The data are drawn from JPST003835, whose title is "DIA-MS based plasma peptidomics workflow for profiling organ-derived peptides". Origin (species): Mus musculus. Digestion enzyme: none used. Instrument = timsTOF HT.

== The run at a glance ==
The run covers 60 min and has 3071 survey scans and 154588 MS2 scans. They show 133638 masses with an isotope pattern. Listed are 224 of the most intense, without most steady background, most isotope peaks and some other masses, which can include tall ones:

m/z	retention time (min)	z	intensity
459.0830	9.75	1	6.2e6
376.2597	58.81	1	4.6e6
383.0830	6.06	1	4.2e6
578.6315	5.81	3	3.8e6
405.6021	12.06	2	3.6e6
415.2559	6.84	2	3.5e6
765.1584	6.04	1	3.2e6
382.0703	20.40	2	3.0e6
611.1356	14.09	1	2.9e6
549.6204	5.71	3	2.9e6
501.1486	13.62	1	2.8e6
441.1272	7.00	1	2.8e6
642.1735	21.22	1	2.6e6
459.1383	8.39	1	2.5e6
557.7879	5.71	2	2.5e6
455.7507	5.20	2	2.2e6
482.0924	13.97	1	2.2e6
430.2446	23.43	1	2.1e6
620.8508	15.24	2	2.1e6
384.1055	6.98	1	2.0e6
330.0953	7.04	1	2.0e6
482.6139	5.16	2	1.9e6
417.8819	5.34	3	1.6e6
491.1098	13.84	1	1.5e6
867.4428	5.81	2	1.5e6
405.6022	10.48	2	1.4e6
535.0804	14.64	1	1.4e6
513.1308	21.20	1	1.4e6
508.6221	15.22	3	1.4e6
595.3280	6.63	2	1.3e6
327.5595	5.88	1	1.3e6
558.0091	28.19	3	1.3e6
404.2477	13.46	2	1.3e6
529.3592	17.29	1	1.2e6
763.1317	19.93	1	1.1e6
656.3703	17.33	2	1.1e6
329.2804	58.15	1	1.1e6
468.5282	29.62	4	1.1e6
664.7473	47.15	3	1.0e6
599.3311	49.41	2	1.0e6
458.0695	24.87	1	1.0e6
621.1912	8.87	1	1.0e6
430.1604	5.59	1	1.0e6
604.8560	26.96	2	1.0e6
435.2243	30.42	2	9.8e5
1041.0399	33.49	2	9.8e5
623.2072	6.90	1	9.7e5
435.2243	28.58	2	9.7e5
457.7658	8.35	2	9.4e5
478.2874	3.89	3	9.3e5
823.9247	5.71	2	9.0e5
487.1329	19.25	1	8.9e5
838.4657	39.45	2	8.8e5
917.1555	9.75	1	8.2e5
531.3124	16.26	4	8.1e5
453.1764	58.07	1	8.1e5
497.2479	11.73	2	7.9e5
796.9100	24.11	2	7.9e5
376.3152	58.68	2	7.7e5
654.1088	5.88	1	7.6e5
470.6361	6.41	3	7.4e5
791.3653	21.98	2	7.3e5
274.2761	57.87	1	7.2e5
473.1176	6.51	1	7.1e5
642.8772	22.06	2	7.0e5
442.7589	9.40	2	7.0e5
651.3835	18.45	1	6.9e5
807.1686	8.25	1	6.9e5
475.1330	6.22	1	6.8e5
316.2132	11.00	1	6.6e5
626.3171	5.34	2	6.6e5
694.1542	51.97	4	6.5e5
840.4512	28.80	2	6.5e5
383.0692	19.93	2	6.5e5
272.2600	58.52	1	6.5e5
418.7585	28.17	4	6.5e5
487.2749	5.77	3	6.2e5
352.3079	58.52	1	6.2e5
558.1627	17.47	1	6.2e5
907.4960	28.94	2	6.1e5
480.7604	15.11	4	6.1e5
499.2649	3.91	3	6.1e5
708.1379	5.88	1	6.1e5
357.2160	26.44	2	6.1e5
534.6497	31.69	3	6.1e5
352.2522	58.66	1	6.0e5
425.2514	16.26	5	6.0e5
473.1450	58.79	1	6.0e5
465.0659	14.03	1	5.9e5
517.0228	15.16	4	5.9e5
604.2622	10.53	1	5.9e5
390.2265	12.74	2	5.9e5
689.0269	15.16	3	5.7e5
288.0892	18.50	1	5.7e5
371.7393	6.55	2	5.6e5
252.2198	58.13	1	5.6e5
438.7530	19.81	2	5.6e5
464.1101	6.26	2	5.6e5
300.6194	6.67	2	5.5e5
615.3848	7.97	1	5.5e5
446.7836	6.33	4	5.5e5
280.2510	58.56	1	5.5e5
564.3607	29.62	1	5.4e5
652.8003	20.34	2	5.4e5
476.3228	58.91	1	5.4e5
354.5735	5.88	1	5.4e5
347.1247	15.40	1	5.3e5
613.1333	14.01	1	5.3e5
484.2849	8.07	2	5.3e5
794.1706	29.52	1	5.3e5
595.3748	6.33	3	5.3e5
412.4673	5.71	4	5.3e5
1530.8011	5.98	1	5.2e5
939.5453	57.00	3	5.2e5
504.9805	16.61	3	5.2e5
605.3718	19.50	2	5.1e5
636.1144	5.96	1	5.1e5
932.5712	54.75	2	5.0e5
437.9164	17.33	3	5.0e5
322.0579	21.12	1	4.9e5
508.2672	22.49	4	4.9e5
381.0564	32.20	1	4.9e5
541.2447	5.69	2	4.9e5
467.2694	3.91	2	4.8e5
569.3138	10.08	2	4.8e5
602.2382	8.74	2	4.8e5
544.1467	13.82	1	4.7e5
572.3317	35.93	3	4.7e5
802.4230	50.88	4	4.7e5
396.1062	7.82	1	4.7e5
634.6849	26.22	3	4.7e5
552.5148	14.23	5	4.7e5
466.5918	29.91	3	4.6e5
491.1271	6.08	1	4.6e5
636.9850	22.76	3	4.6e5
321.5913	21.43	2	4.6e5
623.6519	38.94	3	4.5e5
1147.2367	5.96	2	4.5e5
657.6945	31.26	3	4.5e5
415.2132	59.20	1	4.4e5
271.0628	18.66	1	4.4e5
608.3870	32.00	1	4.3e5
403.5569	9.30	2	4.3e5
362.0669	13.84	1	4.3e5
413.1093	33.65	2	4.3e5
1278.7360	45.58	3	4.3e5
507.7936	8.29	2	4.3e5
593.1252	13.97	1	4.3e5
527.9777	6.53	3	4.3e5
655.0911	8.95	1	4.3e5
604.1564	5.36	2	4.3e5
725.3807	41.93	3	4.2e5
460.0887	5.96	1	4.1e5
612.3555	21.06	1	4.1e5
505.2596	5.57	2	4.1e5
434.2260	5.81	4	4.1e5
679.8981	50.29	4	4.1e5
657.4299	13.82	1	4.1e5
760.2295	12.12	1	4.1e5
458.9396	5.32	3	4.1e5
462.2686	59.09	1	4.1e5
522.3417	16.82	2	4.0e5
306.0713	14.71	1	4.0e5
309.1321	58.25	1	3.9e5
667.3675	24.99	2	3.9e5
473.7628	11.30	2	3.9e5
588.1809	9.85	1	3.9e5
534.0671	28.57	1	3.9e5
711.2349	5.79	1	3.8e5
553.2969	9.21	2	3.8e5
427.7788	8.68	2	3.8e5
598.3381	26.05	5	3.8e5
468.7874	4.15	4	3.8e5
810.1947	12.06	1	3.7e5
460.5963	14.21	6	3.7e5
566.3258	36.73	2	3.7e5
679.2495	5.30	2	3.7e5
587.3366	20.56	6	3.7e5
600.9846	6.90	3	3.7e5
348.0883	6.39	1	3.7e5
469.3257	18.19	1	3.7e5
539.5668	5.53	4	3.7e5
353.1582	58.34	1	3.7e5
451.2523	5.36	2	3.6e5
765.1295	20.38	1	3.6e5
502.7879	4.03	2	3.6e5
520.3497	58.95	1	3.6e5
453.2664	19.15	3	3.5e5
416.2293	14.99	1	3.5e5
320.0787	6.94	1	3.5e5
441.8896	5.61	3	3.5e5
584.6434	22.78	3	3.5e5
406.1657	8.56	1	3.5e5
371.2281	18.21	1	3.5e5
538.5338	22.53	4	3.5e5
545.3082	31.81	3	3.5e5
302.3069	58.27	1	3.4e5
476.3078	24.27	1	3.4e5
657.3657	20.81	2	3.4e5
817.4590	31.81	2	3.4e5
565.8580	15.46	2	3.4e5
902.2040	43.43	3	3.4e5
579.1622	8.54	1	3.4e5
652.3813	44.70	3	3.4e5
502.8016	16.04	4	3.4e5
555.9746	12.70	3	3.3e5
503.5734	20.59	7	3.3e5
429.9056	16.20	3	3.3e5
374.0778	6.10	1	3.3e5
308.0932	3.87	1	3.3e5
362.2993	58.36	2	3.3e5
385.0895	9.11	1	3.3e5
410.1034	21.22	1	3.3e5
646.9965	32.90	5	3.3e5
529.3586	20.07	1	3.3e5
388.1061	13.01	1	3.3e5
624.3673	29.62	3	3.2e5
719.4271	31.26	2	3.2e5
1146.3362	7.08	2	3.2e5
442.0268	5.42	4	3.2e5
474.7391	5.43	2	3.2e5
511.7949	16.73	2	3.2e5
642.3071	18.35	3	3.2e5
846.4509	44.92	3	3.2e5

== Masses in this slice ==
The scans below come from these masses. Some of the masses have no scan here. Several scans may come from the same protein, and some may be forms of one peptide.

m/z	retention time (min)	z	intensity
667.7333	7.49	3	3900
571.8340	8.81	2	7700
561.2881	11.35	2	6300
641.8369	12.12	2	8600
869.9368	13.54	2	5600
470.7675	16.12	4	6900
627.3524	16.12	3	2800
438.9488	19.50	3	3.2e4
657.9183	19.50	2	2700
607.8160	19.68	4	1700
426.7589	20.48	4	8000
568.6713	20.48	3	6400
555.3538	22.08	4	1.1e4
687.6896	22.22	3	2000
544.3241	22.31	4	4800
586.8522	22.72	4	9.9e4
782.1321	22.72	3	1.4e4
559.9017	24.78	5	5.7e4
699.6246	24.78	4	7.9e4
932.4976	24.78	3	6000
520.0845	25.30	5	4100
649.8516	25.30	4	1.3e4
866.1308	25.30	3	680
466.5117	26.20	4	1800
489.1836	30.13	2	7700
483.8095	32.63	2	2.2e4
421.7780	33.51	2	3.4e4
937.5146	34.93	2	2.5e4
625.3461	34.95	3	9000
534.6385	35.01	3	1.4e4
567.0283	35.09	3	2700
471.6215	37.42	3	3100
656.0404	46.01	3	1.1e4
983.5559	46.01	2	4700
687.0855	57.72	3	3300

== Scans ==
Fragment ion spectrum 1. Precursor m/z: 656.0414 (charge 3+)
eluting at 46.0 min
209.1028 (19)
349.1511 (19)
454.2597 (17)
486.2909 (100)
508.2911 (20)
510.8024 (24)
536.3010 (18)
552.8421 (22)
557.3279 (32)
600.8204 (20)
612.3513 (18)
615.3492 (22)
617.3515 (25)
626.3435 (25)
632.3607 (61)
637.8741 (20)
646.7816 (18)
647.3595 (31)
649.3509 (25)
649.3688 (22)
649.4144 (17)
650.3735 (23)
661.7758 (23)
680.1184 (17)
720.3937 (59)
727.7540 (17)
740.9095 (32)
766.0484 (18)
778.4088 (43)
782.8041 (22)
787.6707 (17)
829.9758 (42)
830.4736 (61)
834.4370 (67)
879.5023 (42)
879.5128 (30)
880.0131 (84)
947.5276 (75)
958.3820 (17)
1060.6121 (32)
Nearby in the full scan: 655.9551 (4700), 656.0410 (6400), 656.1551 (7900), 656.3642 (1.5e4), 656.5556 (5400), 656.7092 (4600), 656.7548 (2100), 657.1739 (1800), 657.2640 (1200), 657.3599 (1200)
Proposed peptide: AHVDLIEKLLNYAPLEK
Certainty: 99%
Source protein: DNA-directed RNA polymerases I, II, and III subunit RPABC5 (Polr2l, P62876)
Peak assignments:
m/z 486.2909: y(4)
m/z 557.3279: y(5)
m/z 720.3937: y(6)
m/z 834.4370: y(7)
m/z 947.5276: y(8)
m/z 1060.6121: y(9)
m/z 829.9758: y(14)²⁺
m/z 879.5023: y(15)²⁺
m/z 632.3607: y(16)³⁺
m/z 209.1028: b(2)
m/z 649.3688: b(6)
m/z 778.4088: b(7)
m/z 740.9095: b(13)²⁺
m/z 615.3492: b(11)-NH3²⁺
m/z 650.3735: precursor-NH3³⁺
m/z 349.1511: internal NYA
m/z 830.4736: y(14)²⁺ isotope

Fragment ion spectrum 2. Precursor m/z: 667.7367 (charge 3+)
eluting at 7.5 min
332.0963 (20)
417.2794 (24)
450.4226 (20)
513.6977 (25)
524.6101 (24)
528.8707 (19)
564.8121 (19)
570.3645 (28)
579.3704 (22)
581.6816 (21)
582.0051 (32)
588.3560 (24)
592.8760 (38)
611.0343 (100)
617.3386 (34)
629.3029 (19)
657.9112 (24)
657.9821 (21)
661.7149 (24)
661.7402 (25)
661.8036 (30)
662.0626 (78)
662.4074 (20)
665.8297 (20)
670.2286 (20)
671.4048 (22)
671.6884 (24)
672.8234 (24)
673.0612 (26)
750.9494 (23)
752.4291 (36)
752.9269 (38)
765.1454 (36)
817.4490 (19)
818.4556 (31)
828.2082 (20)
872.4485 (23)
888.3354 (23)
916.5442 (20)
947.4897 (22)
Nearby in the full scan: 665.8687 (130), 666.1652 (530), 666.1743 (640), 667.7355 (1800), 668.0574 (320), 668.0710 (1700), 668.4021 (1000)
Proposed peptide: VAAKKTKKSLESINSRLQ
Certainty: 60%
Source protein: Large ribosomal subunit protein eL30 (Rpl30, P62889), if the peptide is right
Peak assignments:
m/z 617.3386: y(5)
m/z 817.4490: y(7)
m/z 752.4291: y(13)²⁺
m/z 611.0343: y(16)³⁺
m/z 592.8760: b(11)²⁺
m/z 564.8121: y(10)-H2O²⁺
m/z 661.7402: precursor-H2O³⁺
m/z 662.0626: precursor-NH3³⁺
m/z 752.9269: y(13)²⁺ isotope

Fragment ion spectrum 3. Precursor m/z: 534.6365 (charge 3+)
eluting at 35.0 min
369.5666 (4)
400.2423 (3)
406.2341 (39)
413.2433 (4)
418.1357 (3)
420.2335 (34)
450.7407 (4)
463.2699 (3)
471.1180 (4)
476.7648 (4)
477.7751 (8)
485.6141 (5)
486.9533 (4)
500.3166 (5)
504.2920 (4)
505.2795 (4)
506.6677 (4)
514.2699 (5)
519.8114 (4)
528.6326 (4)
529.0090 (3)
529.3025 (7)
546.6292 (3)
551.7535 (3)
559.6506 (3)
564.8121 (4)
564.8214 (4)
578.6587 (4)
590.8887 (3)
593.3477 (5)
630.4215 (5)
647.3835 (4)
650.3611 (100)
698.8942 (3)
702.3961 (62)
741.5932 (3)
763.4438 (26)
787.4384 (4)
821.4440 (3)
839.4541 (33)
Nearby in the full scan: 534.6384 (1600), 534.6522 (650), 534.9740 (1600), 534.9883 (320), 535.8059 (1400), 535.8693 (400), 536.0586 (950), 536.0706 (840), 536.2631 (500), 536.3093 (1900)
Proposed peptide: GRIFLDHIGGTRLF
Certainty: 90%
Source protein: Protein yippee-like 5 (Ypel5, P62700)
Peak assignments:
m/z 593.3477: y(5)
m/z 650.3611: y(6)
m/z 763.4438: y(7)
m/z 564.8121: y(10)²⁺
m/z 702.3961: b(6)
m/z 839.4541: b(7)
m/z 420.2335: b(7)²⁺
m/z 476.7648: b(8)²⁺
m/z 505.2795: b(9)²⁺
m/z 821.4440: b(7)-H2O
m/z 528.6326: precursor-H2O³⁺

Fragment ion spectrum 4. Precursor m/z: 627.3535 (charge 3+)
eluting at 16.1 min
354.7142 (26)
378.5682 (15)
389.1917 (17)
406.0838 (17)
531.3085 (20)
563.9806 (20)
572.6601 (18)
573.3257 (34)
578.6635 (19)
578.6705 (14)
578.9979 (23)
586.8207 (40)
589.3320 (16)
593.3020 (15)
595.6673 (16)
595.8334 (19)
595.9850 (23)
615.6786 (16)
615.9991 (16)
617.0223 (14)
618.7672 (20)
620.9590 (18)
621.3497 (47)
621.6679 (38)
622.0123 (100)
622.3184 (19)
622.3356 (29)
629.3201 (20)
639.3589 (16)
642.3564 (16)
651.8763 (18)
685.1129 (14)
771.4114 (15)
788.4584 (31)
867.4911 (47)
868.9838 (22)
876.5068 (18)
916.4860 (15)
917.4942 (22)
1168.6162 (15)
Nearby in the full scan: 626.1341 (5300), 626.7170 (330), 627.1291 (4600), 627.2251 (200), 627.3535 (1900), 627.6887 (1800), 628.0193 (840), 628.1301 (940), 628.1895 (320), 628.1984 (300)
Proposed peptide: QLRELFEKQKFKSAQ
Certainty: 90%
Source protein: Betaine--homocysteine S-methyltransferase 1 (Bhmt, O35490)
Peak assignments:
m/z 876.5068: y(14)²⁺
m/z 916.4860: b(7)
m/z 586.8207: b(9)²⁺
m/z 788.4584: b(12)²⁺
m/z 867.4911: b(14)²⁺
m/z 642.3564: b(10)-NH3²⁺
m/z 621.3497: precursor-H2O³⁺
m/z 621.6679: precursor-NH3³⁺

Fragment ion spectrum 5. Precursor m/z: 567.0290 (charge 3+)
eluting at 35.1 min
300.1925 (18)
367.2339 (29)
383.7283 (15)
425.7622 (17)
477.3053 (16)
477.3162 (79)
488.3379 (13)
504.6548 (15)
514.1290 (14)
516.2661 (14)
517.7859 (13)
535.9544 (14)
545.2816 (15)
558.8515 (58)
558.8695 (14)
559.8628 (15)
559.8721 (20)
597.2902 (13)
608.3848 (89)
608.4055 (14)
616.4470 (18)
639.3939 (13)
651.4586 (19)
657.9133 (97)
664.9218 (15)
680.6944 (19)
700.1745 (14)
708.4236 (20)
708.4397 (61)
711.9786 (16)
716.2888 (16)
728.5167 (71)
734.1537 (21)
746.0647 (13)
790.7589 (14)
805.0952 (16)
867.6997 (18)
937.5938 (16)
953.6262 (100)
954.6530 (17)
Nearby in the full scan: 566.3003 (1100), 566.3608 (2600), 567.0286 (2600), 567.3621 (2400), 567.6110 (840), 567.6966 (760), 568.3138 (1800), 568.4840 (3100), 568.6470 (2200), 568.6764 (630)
Proposed peptide: GLLTVVYPQLKLKAR
Certainty: 90%
Source protein: Peroxisomal membrane protein 11A (Pex11a, Q9Z211)
Peak assignments:
m/z 728.5167: y(6)
m/z 953.6262: y(8)
m/z 477.3162: y(8)²⁺
m/z 558.8515: y(9)²⁺
m/z 608.3848: y(10)²⁺
m/z 657.9133: y(11)²⁺
m/z 708.4397: y(12)²⁺
m/z 367.2339: b(4)-H2O
m/z 300.1925: internal TVV

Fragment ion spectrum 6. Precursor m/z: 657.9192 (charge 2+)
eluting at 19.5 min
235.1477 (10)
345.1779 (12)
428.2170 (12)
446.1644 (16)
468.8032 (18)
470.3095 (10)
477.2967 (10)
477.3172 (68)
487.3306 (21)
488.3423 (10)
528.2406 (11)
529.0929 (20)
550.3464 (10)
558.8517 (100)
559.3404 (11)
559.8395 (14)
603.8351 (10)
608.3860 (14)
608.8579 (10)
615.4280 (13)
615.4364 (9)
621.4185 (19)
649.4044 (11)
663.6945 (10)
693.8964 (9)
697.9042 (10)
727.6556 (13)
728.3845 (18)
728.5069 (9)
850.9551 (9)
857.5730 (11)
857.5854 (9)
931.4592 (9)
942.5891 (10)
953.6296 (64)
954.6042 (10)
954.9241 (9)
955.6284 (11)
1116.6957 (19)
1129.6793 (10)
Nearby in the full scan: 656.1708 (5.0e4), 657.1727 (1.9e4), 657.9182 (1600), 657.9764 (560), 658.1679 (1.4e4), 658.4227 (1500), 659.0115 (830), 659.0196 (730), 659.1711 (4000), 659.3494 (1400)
Relative to scan 5, the neutral mass is about 384.24 Da lighter. Shared peaks include that scan's y(6), y(8), y(8)²⁺, y(9)²⁺ and y(10)²⁺.
Proposed peptide: VVYPQLKLKAR
Certainty: 99%
Source protein: Peroxisomal membrane protein 11A (Pex11a, Q9Z211)
Peak assignments:
m/z 487.3306: y(4)
m/z 615.4280: y(5)
m/z 728.5069: y(6)
m/z 953.6296: y(8)
m/z 477.3172: y(8)²⁺
m/z 1116.6957: y(9)
m/z 558.8517: y(9)²⁺
m/z 608.3860: y(10)²⁺
m/z 470.3095: y(4)-NH3
m/z 468.8032: y(8)-NH3²⁺
m/z 649.4044: precursor-NH3²⁺

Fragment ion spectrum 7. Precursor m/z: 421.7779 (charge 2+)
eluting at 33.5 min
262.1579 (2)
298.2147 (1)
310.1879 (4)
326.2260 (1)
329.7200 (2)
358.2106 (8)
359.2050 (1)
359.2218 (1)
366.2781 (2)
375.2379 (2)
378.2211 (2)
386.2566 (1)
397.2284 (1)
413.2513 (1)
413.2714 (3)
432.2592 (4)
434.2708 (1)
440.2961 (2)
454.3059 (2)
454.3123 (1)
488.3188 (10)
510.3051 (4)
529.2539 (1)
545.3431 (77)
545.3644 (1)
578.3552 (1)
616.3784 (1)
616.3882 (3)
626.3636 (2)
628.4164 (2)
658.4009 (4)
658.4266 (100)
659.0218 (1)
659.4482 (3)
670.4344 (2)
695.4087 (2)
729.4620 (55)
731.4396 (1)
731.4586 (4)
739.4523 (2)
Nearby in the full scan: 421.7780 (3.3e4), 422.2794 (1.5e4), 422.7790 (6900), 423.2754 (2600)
Proposed peptide: LALGLRSL
Certainty: 99%
Source protein: Transmembrane protein 205 (Tmem205, Q91XE8)
Peak assignments:
m/z 375.2379: y(3)
m/z 488.3188: y(4)
m/z 545.3431: y(5)
m/z 658.4266: y(6)
m/z 329.7200: y(6)²⁺
m/z 729.4620: y(7)
m/z 298.2147: b(3)
m/z 358.2106: y(3)-NH3
m/z 413.2714: precursor-NH3²⁺

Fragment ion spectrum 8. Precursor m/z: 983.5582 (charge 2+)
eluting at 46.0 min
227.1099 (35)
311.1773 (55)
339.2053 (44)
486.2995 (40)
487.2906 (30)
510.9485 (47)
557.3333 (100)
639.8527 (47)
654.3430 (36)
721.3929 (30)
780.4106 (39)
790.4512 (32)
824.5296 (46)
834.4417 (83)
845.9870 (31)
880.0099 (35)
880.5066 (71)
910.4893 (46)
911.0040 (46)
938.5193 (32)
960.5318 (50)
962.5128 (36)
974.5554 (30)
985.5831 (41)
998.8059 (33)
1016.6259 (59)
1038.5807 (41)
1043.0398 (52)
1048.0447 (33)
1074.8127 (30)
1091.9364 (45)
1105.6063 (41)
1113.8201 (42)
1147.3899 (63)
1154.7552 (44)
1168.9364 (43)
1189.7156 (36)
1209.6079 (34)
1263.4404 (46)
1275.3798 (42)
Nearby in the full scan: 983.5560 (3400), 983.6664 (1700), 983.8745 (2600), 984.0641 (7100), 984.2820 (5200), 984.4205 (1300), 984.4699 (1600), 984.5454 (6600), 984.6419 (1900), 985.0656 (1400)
The same neutral mass as scan 1, in a different charge state and at about the same time. The peaks in common include scan 1's y(4), y(5) and y(7).
Proposed peptide: AHVDLIEKLLNYAPLEK
Certainty: 65%
Source protein: DNA-directed RNA polymerases I, II, and III subunit RPABC5 (Polr2l, P62876), if the peptide is right
Peak assignments:
m/z 486.2995: y(4)
m/z 557.3333: y(5)
m/z 834.4417: y(7)
m/z 845.9870: b(15)²⁺
m/z 974.5554: precursor-H2O²⁺

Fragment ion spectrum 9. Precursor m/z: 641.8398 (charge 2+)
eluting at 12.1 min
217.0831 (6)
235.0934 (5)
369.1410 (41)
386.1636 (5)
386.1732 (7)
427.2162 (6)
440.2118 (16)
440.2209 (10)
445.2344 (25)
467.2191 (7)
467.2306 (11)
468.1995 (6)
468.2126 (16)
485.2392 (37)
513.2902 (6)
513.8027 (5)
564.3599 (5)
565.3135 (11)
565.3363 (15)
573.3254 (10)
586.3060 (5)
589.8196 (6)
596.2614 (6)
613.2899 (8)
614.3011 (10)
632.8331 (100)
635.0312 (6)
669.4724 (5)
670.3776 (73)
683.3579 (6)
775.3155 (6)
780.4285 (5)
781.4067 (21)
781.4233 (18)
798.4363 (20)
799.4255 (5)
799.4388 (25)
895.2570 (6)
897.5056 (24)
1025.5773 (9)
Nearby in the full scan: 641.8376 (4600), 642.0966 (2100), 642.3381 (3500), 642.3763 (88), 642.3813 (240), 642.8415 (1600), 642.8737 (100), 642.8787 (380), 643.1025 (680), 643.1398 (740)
Proposed peptide: QEQVQPKPLES
Certainty: 99%
Source protein: Apolipoprotein A-IV (Apoa4, P06728)
Peak assignments:
m/z 235.0934: y(2)
m/z 445.2344: y(4)
m/z 573.3254: y(5)
m/z 670.3776: y(6)
m/z 798.4363: y(7)
m/z 897.5056: y(8)
m/z 1025.5773: y(9)
m/z 513.2902: y(9)²⁺
m/z 386.1636: b(3)
m/z 485.2392: b(4)
m/z 613.2899: b(5)
m/z 217.0831: y(2)-H2O
m/z 427.2162: y(4)-H2O
m/z 780.4285: y(7)-H2O
m/z 781.4067: y(7)-NH3
m/z 369.1410: b(3)-NH3
m/z 467.2306: b(4)-H2O
m/z 468.2126: b(4)-NH3
m/z 596.2614: b(5)-NH3
m/z 632.8331: precursor-H2O²⁺
m/z 565.3363: internal PKPLE

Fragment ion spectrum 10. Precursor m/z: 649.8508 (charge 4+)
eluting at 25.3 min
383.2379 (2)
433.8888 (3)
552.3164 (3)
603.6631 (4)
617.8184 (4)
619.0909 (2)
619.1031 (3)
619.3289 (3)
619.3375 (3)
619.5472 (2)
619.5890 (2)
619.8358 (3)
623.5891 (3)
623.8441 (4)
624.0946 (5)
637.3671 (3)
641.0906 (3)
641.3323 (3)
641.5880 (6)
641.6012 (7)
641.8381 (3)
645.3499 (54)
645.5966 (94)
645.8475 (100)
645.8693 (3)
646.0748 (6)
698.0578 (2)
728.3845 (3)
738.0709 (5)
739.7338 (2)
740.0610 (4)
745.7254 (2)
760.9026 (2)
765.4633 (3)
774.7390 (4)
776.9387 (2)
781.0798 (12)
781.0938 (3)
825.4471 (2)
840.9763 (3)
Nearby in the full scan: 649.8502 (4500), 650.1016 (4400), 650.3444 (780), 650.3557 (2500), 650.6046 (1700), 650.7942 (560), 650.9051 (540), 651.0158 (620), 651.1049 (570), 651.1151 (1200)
Proposed peptide: QKEATTEQQLRELFEKQKFKS
Certainty: 90%
Source protein: Betaine--homocysteine S-methyltransferase 1 (Bhmt, O35490)
Peak assignments:
m/z 637.3671: y(5)
m/z 765.4633: y(6)
m/z 383.2379: y(6)²⁺
m/z 776.9387: y(12)²⁺
m/z 840.9763: y(13)²⁺
m/z 603.6631: y(14)³⁺
m/z 641.3323: b(6)-H2O
m/z 645.3499: precursor-H2O⁴⁺
m/z 645.5966: precursor-NH3⁴⁺
m/z 645.8475: precursor-NH3⁴⁺ isotope

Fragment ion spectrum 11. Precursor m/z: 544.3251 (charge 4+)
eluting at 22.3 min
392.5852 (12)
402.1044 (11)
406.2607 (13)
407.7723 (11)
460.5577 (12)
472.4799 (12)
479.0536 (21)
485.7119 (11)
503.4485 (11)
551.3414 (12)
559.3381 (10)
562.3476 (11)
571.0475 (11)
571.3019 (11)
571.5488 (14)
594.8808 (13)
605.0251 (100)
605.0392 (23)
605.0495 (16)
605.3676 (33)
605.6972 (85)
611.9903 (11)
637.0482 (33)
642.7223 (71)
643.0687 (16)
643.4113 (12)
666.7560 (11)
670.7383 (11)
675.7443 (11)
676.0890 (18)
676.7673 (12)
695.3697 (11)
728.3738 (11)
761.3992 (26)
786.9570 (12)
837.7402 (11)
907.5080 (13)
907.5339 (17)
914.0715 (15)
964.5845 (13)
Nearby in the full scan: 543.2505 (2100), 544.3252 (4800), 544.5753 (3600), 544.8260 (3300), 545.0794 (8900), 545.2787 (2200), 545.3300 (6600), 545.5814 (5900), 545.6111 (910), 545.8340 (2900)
Proposed peptide: AKKTKKSLESINSRLQLVM
Certainty: 90%
Source protein: Large ribosomal subunit protein eL30 (Rpl30, P62889)
Peak assignments:
m/z 551.3414: b(10)²⁺
m/z 562.3476: b(15)³⁺
m/z 605.0251: b(16)³⁺
m/z 642.7223: b(17)³⁺
m/z 675.7443: b(18)³⁺

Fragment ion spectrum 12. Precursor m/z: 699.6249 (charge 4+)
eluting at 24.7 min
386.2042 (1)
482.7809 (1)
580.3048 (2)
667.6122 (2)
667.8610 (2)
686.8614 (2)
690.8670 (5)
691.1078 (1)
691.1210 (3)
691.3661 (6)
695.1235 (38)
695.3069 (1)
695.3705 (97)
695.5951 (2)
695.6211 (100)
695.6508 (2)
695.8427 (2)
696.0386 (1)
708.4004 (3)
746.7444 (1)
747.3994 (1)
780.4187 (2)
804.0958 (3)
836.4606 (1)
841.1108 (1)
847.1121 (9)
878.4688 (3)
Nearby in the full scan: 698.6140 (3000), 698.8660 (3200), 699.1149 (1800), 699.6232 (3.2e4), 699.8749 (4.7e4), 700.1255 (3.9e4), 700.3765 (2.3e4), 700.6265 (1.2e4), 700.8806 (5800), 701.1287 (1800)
Proposed peptide: QKEATTEQQLRELFEKQKFKSAQ
Certainty: 90%
Source protein: Betaine--homocysteine S-methyltransferase 1 (Bhmt, O35490)
Peak assignments:
m/z 580.3048: y(5)
m/z 708.4004: y(6)
m/z 836.4606: y(7)
m/z 482.7809: y(8)²⁺
m/z 746.7444: y(18)³⁺
m/z 780.4187: y(19)³⁺
m/z 804.0958: y(20)³⁺
m/z 847.1121: y(21)³⁺
m/z 667.6122: y(22)⁴⁺
m/z 386.2042: b(3)
m/z 691.3661: y(6)-NH3
m/z 695.1235: precursor-H2O⁴⁺
m/z 695.3705: precursor-NH3⁴⁺
m/z 667.8610: y(22)⁴⁺ isotope
m/z 695.6211: precursor-NH3⁴⁺ isotope

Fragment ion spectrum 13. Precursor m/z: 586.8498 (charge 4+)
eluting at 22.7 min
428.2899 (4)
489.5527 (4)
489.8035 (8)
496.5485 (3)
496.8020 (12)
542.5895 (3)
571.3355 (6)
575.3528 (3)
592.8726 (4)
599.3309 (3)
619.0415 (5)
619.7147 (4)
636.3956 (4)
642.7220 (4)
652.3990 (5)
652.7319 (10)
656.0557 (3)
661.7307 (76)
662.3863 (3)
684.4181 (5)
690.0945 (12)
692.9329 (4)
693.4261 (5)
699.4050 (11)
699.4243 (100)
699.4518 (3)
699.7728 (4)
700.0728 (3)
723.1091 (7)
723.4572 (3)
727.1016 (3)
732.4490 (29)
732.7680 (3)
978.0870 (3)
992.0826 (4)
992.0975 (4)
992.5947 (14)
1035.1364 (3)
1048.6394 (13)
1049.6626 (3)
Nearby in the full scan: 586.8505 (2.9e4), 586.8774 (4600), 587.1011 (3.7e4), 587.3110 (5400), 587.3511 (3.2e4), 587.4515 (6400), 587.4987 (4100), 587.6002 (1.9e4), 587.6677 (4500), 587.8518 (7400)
Compared with scan 11, this peptide measures about 170.10 Da heavier. Moved by the same mass, divided by the ion's charge: scan 11's b(10)²⁺ to 636.3956 (b(12)²⁺ here), b(15)³⁺ to 619.0415 (b(17)³⁺ here), b(16)³⁺ to 661.7307 (b(18)³⁺ here), b(17)³⁺ to 699.4243 (b(19)³⁺ here), b(18)³⁺ to 732.4490 (b(20)³⁺ here).
Proposed peptide: VAAKKTKKSLESINSRLQLVM
Certainty: 90%
Source protein: Large ribosomal subunit protein eL30 (Rpl30, P62889)
Peak assignments:
m/z 428.2899: b(8)²⁺
m/z 592.8726: b(11)²⁺
m/z 636.3956: b(12)²⁺
m/z 692.9329: b(13)²⁺
m/z 619.0415: b(17)³⁺
m/z 992.0826: b(18)²⁺
m/z 661.7307: b(18)³⁺
m/z 1048.6394: b(19)²⁺
m/z 699.4243: b(19)³⁺
m/z 732.4490: b(20)³⁺
m/z 684.4181: b(13)-NH3²⁺

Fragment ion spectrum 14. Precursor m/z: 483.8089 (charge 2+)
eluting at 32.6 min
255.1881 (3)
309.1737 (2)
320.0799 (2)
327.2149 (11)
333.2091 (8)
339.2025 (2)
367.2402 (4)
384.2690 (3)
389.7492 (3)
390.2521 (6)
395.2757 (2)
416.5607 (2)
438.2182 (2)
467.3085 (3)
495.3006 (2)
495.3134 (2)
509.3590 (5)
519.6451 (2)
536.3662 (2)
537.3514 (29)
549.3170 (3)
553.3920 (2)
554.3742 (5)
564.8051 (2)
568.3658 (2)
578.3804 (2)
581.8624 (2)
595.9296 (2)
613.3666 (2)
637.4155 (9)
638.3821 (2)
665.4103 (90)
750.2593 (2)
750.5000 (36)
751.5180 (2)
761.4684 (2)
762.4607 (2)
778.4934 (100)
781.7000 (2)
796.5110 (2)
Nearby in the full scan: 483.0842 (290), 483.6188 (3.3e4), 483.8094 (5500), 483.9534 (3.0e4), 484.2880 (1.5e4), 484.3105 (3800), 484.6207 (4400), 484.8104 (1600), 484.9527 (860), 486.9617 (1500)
Proposed peptide: RGLLPQLLG
Certainty: 45%
Alternatives: AVRPLQLLG, 25%
Peak assignments (first sequence):
m/z 327.2149: b(3)
m/z 537.3514: b(5)
m/z 665.4103: b(6)
m/z 333.2091: b(6)²⁺
m/z 778.4934: b(7)
m/z 389.7492: b(7)²⁺
m/z 761.4684: b(7)-NH3
m/z 509.3590: a(5)
m/z 637.4155: a(6)
m/z 750.5000: a(7)
m/z 339.2025: internal LPQ

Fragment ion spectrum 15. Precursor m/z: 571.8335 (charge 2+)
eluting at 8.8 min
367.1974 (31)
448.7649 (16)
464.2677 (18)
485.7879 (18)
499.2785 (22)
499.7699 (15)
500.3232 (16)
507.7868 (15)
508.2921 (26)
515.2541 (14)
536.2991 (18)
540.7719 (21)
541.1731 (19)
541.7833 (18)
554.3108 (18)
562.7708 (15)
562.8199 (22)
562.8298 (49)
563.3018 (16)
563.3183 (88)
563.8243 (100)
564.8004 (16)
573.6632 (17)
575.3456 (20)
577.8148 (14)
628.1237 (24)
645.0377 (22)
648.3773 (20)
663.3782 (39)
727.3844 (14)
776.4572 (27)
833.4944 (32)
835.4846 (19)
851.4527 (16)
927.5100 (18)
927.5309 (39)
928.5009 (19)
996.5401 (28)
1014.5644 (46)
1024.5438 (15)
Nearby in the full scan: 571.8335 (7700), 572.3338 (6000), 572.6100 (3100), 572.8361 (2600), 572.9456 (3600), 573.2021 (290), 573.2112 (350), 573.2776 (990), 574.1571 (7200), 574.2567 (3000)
Proposed peptide: KSGKYVLGYK
Certainty: 99%
Source protein: Large ribosomal subunit protein eL30 (Rpl30, P62889)
Peak assignments:
m/z 367.1974: y(3)
m/z 927.5309: y(8)
m/z 464.2677: y(8)²⁺
m/z 1014.5644: y(9)
m/z 507.7868: y(9)²⁺
m/z 663.3782: b(6)
m/z 776.4572: b(7)
m/z 833.4944: b(8)
m/z 996.5401: b(9)
m/z 499.2785: y(9)-NH3²⁺
m/z 562.8298: precursor-H2O²⁺
m/z 563.3183: precursor-NH3²⁺
m/z 563.8243: precursor-NH3²⁺ isotope

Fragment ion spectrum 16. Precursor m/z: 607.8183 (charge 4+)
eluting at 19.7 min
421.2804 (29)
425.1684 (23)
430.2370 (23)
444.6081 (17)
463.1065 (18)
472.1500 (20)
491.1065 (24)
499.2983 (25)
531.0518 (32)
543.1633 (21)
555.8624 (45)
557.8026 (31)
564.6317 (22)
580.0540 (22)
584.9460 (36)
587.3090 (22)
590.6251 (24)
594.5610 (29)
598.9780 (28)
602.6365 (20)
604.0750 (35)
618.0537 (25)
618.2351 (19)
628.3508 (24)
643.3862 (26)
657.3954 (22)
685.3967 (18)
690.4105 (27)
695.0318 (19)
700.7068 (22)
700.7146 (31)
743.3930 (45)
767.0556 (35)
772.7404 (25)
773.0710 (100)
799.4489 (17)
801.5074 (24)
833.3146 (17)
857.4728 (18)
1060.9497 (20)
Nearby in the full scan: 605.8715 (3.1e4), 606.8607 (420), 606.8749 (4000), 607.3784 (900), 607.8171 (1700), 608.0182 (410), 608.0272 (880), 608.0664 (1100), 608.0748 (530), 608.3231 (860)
Proposed peptide: [Acetyl]-ASGADSKGDDLSTAILKQKNRPN
Certainty: 90%
Source protein: Transitional endoplasmic reticulum ATPase (Vcp, Q01853)
Peak assignments:
m/z 628.3508: y(5)
m/z 499.2983: y(8)²⁺
m/z 685.3967: y(12)²⁺
m/z 799.4489: y(14)²⁺
m/z 700.7068: y(19)³⁺
m/z 743.3930: y(21)³⁺

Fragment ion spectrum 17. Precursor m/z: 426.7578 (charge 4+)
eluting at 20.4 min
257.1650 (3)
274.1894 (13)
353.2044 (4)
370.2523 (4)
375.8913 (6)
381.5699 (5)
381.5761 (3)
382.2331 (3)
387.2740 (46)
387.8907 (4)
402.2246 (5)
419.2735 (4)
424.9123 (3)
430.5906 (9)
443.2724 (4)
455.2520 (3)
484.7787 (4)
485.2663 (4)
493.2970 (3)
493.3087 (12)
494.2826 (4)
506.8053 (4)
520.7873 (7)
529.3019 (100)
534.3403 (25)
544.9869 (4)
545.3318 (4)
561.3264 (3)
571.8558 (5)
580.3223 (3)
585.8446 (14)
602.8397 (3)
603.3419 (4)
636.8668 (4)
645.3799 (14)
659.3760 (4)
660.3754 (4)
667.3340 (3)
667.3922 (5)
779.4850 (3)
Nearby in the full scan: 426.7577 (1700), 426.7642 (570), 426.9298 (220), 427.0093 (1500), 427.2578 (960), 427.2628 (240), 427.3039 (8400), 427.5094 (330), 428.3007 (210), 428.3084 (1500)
Proposed peptide: AYRPIRKGDIFLVR
Certainty: 90%
Source protein: Transitional endoplasmic reticulum ATPase (Vcp, Q01853)
Peak assignments:
m/z 274.1894: y(2)
m/z 387.2740: y(3)
m/z 534.3403: y(4)
m/z 443.2724: b(7)²⁺
m/z 529.3019: b(9)²⁺
m/z 353.2044: b(9)³⁺
m/z 585.8446: b(10)²⁺
m/z 659.3760: b(11)²⁺
m/z 257.1650: y(2)-NH3
m/z 370.2523: y(3)-NH3
m/z 520.7873: b(9)-NH3²⁺
m/z 667.3922: internal PIRKGD

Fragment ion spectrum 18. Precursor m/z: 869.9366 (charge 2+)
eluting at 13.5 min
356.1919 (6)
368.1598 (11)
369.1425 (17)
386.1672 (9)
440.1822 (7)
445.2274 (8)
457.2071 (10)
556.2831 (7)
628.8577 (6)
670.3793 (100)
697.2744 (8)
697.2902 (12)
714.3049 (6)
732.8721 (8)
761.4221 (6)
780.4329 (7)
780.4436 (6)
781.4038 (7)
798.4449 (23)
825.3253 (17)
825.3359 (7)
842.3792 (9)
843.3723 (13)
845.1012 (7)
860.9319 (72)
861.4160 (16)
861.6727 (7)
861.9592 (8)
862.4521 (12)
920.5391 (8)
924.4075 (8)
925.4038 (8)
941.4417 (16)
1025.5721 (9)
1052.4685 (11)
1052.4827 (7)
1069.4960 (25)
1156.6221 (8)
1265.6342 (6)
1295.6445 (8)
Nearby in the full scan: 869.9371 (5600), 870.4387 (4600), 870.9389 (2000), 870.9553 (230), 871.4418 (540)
Against scan 9, this peptide measures about 456.19 Da heavier. Shared peaks include that scan's b(3), y(4), y(6), y(7) and y(9). Shifted by that mass: scan 9's b(4) to 941.4417 (b(8) here), b(5) to 1069.4960 (b(9) here).
Proposed peptide: QEQAQEQVQPKPLES
Certainty: 99%
Source protein: Apolipoprotein A-IV (Apoa4, P06728)
Peak assignments:
m/z 445.2274: y(4)
m/z 670.3793: y(6)
m/z 798.4449: y(7)
m/z 1025.5721: y(9)
m/z 386.1672: b(3)
m/z 457.2071: b(4)
m/z 714.3049: b(6)
m/z 842.3792: b(7)
m/z 941.4417: b(8)
m/z 1069.4960: b(9)
m/z 780.4329: y(7)-H2O
m/z 781.4038: y(7)-NH3
m/z 1265.6342: y(11)-NH3
m/z 732.8721: y(13)-NH3²⁺
m/z 368.1598: b(3)-H2O
m/z 369.1425: b(3)-NH3
m/z 440.1822: b(4)-NH3
m/z 697.2744: b(6)-NH3
m/z 825.3359: b(7)-NH3
m/z 924.4075: b(8)-NH3
m/z 1052.4685: b(9)-NH3
m/z 860.9319: precursor-H2O²⁺
m/z 861.4160: precursor-NH3²⁺
m/z 356.1919: internal QVQ
m/z 925.4038: b(8)-NH3 isotope

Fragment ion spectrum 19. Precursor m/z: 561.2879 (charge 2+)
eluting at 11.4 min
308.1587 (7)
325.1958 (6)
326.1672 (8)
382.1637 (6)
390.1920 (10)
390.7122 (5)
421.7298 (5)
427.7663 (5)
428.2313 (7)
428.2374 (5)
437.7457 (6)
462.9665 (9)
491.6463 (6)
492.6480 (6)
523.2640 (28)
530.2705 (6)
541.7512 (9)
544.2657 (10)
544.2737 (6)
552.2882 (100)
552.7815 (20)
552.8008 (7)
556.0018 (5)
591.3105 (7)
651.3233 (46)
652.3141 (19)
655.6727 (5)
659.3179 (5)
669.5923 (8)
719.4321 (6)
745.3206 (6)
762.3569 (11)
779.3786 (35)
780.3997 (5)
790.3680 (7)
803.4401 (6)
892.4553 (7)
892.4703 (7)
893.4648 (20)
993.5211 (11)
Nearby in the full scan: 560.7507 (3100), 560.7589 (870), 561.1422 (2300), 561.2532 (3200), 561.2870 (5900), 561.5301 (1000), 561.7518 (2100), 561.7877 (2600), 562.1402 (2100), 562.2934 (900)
Proposed peptide: QTLQQSRGFG
Certainty: 99%
Source protein: Transitional endoplasmic reticulum ATPase (Vcp, Q01853)
Peak assignments:
m/z 523.2640: y(5)
m/z 651.3233: y(6)
m/z 326.1672: y(6)²⁺
m/z 779.3786: y(7)
m/z 390.1920: y(7)²⁺
m/z 892.4703: y(8)
m/z 993.5211: y(9)
m/z 421.7298: b(7)²⁺
m/z 762.3569: y(7)-NH3
m/z 552.2882: precursor-H2O²⁺
m/z 552.7815: precursor-NH3²⁺

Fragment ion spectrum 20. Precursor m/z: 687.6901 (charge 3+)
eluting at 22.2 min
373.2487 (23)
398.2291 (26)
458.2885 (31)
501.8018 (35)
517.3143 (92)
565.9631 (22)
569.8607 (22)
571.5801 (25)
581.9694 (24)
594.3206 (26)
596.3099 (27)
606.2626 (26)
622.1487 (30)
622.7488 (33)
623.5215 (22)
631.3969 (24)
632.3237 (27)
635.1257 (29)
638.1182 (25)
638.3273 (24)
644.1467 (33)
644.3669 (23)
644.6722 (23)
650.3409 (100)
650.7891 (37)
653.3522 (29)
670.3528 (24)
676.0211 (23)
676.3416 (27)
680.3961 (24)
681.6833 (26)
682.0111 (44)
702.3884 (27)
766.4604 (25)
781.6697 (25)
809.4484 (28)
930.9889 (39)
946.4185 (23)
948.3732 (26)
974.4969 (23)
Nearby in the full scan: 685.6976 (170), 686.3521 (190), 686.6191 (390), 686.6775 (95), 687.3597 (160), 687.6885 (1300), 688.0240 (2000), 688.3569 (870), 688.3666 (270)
Proposed peptide: [Acetyl]-ASGADSKGDDLSTAILKQKN
Certainty: 90%
Source protein: Transitional endoplasmic reticulum ATPase (Vcp, Q01853)
Peak assignments:
m/z 517.3143: y(4)
m/z 458.2885: y(8)²⁺
m/z 501.8018: y(9)²⁺
m/z 809.4484: y(15)²⁺
m/z 930.9889: y(18)²⁺
m/z 974.4969: y(19)²⁺
m/z 650.7891: b(14)-H2O²⁺
m/z 681.6833: precursor-H2O³⁺
m/z 682.0111: precursor-NH3³⁺

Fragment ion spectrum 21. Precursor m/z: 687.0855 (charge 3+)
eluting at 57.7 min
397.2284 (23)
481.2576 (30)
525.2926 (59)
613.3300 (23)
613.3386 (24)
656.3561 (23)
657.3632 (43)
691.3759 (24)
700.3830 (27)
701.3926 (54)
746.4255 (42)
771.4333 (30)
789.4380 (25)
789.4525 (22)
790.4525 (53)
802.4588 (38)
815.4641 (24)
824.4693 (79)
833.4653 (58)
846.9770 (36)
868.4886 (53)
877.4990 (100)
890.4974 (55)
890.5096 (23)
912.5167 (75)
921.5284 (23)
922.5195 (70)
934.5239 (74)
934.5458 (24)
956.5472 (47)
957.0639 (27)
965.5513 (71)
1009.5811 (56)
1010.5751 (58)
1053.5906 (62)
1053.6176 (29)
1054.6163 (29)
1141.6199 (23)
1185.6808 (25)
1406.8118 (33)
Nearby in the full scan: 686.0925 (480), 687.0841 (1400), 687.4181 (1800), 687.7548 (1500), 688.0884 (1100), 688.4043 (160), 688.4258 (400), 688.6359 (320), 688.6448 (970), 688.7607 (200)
Proposed peptide: LKTLAEHQQLIPLVEKAK
Certainty: 75%
Source protein: Ubiquitin carboxyl-terminal hydrolase isozyme L5 (Uchl5, Q9WUP7), if the peptide is right
Peak assignments:
m/z 802.4588: y(14)²⁺
m/z 397.2284: b(7)²⁺
m/z 921.5284: b(8)
m/z 525.2926: b(9)²⁺
m/z 957.0639: b(17)²⁺

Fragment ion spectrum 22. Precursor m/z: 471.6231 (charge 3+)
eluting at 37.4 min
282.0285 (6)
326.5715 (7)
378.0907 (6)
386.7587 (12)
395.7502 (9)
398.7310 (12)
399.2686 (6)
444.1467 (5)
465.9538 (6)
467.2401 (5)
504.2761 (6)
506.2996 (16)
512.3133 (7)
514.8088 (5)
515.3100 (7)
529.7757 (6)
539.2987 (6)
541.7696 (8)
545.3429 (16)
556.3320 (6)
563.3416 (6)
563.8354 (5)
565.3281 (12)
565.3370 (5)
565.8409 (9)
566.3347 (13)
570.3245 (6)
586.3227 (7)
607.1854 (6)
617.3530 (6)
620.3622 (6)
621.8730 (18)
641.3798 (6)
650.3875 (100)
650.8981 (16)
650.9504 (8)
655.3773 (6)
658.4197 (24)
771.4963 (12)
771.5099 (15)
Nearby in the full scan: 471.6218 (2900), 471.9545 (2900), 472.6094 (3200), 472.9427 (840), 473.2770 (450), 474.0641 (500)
Proposed peptide: LGLTQELIERLK
Certainty: 99%
Source protein: Kelch domain-containing protein 10 (Klhdc10, Q6PAR0)
Peak assignments:
m/z 545.3429: y(4)
m/z 658.4197: y(5)
m/z 771.5099: y(6)
m/z 514.8088: y(8)²⁺
m/z 565.3281: y(9)²⁺
m/z 621.8730: y(10)²⁺
m/z 650.3875: y(11)²⁺
m/z 399.2686: y(3)-NH3
m/z 506.2996: y(8)-NH3²⁺
m/z 556.3320: y(9)-H2O²⁺
m/z 641.3798: y(11)-H2O²⁺
m/z 465.9538: precursor-NH3³⁺

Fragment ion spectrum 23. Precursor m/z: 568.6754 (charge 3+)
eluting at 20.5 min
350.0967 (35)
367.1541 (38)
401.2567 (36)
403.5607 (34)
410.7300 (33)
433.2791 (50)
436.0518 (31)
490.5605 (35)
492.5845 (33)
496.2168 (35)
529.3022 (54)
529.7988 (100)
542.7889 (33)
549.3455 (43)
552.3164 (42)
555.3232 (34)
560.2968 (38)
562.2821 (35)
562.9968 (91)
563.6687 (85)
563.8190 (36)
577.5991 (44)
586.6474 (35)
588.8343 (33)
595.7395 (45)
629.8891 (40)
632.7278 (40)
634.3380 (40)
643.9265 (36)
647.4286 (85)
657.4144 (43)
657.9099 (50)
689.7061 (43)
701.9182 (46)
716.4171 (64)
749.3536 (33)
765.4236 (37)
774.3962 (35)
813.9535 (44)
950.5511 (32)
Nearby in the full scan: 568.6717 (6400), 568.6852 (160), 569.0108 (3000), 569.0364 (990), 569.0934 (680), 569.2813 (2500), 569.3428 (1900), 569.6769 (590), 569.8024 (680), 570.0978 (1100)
Proposed peptide: AYRPIRKGDIFLVR
Certainty: 60%
Source protein: Transitional endoplasmic reticulum ATPase (Vcp, Q01853), if the peptide is right
Peak assignments:
m/z 647.4286: y(5)
m/z 657.4144: y(11)²⁺
m/z 529.3022: b(9)²⁺
m/z 562.9968: precursor-NH3³⁺
m/z 657.9099: y(11)²⁺ isotope

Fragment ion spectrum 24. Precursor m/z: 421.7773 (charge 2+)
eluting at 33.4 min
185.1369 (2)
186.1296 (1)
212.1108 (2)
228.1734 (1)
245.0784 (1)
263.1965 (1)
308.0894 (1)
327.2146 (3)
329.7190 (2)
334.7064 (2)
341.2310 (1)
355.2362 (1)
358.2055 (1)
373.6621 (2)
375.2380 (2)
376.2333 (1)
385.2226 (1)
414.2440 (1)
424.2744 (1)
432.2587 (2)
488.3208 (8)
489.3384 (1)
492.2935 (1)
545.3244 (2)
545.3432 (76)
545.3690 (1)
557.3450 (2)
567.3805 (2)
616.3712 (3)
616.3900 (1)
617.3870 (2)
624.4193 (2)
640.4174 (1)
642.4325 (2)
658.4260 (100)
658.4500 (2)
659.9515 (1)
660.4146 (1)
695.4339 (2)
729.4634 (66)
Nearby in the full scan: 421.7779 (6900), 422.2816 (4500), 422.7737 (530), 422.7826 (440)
Same precursor as scan 7 and at about the same time. Recurring here: that scan's y(3), y(4), y(5), y(6), y(6)²⁺ and y(7).
Proposed peptide: LALGLRSL
Certainty: 99%
Source protein: Transmembrane protein 205 (Tmem205, Q91XE8)
Peak assignments:
m/z 375.2380: y(3)
m/z 488.3208: y(4)
m/z 545.3432: y(5)
m/z 658.4260: y(6)
m/z 329.7190: y(6)²⁺
m/z 729.4634: y(7)
m/z 355.2362: b(4)
m/z 624.4193: b(6)
m/z 358.2055: y(3)-NH3
m/z 640.4174: y(6)-H2O
m/z 327.2146: internal GLR

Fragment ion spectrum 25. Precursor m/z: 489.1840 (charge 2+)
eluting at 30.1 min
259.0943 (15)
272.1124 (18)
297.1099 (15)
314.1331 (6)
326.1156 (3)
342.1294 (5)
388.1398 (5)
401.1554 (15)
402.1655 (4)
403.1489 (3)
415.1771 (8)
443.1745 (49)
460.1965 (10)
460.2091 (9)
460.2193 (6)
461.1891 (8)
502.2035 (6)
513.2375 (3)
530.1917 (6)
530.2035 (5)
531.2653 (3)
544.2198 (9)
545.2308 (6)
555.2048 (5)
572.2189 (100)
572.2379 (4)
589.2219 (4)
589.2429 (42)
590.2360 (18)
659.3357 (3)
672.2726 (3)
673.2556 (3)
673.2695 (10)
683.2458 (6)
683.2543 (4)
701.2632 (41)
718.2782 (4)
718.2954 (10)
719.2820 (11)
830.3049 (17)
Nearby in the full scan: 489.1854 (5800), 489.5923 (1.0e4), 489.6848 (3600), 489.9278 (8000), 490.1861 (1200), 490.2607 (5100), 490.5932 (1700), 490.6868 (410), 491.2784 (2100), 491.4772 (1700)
Proposed peptide: PSEEEEEE
Certainty: 80%
Peak assignments:
m/z 314.1331: b(3)
m/z 443.1745: b(4)
m/z 572.2189: b(5)
m/z 701.2632: b(6)
m/z 830.3049: b(7)
m/z 259.0943: y(2)-H2O
m/z 388.1398: y(3)-H2O
m/z 683.2543: b(6)-H2O
m/z 544.2198: a(5)
m/z 673.2695: a(6)

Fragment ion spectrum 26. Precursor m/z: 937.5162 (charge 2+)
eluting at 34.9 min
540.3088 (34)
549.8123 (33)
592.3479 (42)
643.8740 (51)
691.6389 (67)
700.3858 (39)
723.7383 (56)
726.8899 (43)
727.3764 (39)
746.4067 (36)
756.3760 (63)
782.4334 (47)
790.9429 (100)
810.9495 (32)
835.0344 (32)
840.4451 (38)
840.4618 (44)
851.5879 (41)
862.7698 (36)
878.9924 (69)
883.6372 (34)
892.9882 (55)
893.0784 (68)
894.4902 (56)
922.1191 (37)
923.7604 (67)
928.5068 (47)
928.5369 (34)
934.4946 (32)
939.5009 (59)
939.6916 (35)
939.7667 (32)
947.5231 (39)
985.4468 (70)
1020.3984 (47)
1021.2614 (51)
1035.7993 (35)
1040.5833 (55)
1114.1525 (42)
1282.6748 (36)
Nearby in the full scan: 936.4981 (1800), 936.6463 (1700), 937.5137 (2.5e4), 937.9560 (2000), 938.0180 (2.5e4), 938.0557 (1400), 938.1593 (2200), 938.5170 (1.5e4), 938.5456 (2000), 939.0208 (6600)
Proposed peptide: [Acetyl]-SSSRPVALVTGANKGIGFA
Certainty: 90%
Source protein: Carbonyl reductase [NADPH] 1 (Cbr1, P48758)
Peak assignments:
m/z 592.3479: y(6)
m/z 727.3764: b(7)
m/z 840.4618: b(8)
m/z 1040.5833: b(10)
m/z 1282.6748: b(13)
m/z 790.9429: b(16)²⁺
m/z 892.9882: b(18)²⁺
m/z 782.4334: b(16)-NH3²⁺
m/z 810.9495: b(17)-NH3²⁺
m/z 928.5068: precursor-H2O²⁺

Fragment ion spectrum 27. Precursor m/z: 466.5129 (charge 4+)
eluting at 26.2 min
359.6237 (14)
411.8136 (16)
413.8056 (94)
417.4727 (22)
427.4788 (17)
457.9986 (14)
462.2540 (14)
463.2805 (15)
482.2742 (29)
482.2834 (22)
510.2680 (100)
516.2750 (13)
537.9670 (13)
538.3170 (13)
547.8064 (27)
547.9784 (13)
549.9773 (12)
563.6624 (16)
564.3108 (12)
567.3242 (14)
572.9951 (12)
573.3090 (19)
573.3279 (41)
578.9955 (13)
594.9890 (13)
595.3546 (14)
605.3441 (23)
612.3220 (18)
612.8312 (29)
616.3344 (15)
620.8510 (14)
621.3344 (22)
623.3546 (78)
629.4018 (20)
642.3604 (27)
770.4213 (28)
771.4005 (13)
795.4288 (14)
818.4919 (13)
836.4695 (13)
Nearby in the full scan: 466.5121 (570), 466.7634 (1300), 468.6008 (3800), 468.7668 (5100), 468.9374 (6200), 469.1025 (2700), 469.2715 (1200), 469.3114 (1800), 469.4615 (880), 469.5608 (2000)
Proposed peptide: [Gln->pyro-Glu]-QLRELFEKQKFKSAQ
Certainty: 90%
Source protein: Betaine--homocysteine S-methyltransferase 1 (Bhmt, O35490)
Peak assignments:
m/z 836.4695: y(7)
m/z 510.2680: b(4)
m/z 623.3546: b(5)
m/z 770.4213: b(6)
m/z 642.3604: b(10)²⁺
m/z 572.9951: b(14)³⁺
m/z 612.3220: y(10)-NH3²⁺
m/z 605.3441: b(5)-H2O
m/z 482.2742: a(4)
m/z 595.3546: a(5)
m/z 462.2540: precursor-NH3⁴⁺

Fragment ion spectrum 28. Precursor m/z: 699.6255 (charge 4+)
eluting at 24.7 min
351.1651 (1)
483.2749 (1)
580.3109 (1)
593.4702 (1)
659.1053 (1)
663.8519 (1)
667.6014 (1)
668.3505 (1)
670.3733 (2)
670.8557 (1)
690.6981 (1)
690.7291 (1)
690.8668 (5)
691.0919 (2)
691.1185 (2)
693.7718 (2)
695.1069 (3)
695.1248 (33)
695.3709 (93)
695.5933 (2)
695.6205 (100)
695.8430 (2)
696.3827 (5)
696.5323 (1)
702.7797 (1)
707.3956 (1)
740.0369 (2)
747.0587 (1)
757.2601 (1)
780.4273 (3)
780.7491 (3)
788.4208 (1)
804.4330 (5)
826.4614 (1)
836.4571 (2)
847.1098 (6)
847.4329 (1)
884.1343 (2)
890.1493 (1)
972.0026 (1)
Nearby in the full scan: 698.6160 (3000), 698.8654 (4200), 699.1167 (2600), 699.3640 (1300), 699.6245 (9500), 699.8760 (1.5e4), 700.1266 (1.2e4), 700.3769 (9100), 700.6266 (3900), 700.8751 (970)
The same precursor as scan 12 and at about the same time. Recurring here: scan 12's y(5), y(7), y(19)³⁺ and y(21)³⁺.
Proposed peptide: QKEATTEQQLRELFEKQKFKSAQ
Certainty: 60%
Source protein: Betaine--homocysteine S-methyltransferase 1 (Bhmt, O35490), if the peptide is right
Peak assignments:
m/z 580.3109: y(5)
m/z 836.4571: y(7)
m/z 780.4273: y(19)³⁺
m/z 847.1098: y(21)³⁺
m/z 788.4208: b(19)³⁺
m/z 972.0026: b(16)-NH3²⁺
m/z 695.1248: precursor-H2O⁴⁺
m/z 695.3709: precursor-NH3⁴⁺
m/z 695.6205: precursor-NH3⁴⁺ isotope

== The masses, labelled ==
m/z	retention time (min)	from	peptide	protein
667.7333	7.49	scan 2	VAAKKTKKSLESINSRLQ (uncertain)	Rpl30, if the peptide is right
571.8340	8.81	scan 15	KSGKYVLGYK	Rpl30
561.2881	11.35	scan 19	QTLQQSRGFG	Vcp
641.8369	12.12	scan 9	QEQVQPKPLES	Apoa4
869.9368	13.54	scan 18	QEQAQEQVQPKPLES	Apoa4
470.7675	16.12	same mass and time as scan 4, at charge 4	QLRELFEKQKFKSAQ	Bhmt
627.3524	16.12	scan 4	QLRELFEKQKFKSAQ	Bhmt
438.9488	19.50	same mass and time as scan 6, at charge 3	VVYPQLKLKAR	Pex11a
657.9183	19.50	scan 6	VVYPQLKLKAR	Pex11a
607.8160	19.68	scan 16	[Acetyl]-ASGADSKGDDLSTAILKQKNRPN	Vcp
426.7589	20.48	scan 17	AYRPIRKGDIFLVR	Vcp
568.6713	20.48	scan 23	AYRPIRKGDIFLVR (uncertain)	Vcp, if the peptide is right
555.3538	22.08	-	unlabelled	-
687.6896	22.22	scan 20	[Acetyl]-ASGADSKGDDLSTAILKQKN	Vcp
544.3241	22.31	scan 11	AKKTKKSLESINSRLQLVM	Rpl30
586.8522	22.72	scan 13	VAAKKTKKSLESINSRLQLVM	Rpl30
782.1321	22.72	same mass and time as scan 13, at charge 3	VAAKKTKKSLESINSRLQLVM	Rpl30
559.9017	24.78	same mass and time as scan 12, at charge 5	QKEATTEQQLRELFEKQKFKSAQ	Bhmt
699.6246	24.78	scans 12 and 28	QKEATTEQQLRELFEKQKFKSAQ	Bhmt
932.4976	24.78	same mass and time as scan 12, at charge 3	QKEATTEQQLRELFEKQKFKSAQ	Bhmt
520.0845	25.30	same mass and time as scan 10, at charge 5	QKEATTEQQLRELFEKQKFKS	Bhmt
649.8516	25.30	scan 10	QKEATTEQQLRELFEKQKFKS	Bhmt
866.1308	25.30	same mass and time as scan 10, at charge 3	QKEATTEQQLRELFEKQKFKS	Bhmt
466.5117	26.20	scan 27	[Gln->pyro-Glu]-QLRELFEKQKFKSAQ	Bhmt
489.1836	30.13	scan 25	PSEEEEEE (uncertain)	-
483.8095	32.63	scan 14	RGLLPQLLG (only a guess)	-
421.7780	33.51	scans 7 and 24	LALGLRSL	Tmem205
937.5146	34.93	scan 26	[Acetyl]-SSSRPVALVTGANKGIGFA	Cbr1
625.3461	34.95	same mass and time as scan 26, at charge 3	[Acetyl]-SSSRPVALVTGANKGIGFA	Cbr1
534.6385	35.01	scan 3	GRIFLDHIGGTRLF	Ypel5
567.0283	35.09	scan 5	GLLTVVYPQLKLKAR	Pex11a
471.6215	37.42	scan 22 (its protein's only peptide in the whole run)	LGLTQELIERLK	Klhdc10 (rests on one peptide)
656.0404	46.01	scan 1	AHVDLIEKLLNYAPLEK	Polr2l
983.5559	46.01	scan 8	AHVDLIEKLLNYAPLEK (uncertain)	Polr2l, if the peptide is right
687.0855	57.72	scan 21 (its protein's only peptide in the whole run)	LKTLAEHQQLIPLVEKAK (uncertain)	Uchl5, if the peptide is right (rests on one peptide)

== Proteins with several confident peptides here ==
- Scans 4, 10, 12 and 27: 3 peptides of Betaine--homocysteine S-methyltransferase 1 (Bhmt, O35490). These scans cover residues 385-407 of its 407 residues. Scan 28 may belong here too.
- Scans 5 and 6: 2 peptides of Peroxisomal membrane protein 11A (Pex11a, Q9Z211). These scans cover residues 232-246 of its 246 residues.
- Scans 9 and 18: 2 peptides of Apolipoprotein A-IV (Apoa4, P06728). These scans cover residues 381-395 of its 395 residues.
- Scans 11, 13 and 15: 3 peptides of Large ribosomal subunit protein eL30 (Rpl30, P62889). These scans cover residues 2-32 of its 115 residues. Scan 2 may belong here too.
- Scans 16, 17, 19 and 20: 4 peptides of Transitional endoplasmic reticulum ATPase (Vcp, Q01853). These scans cover residues 2-24, 142-155 and 760-769 of its 806 residues. Scan 23 may belong here too.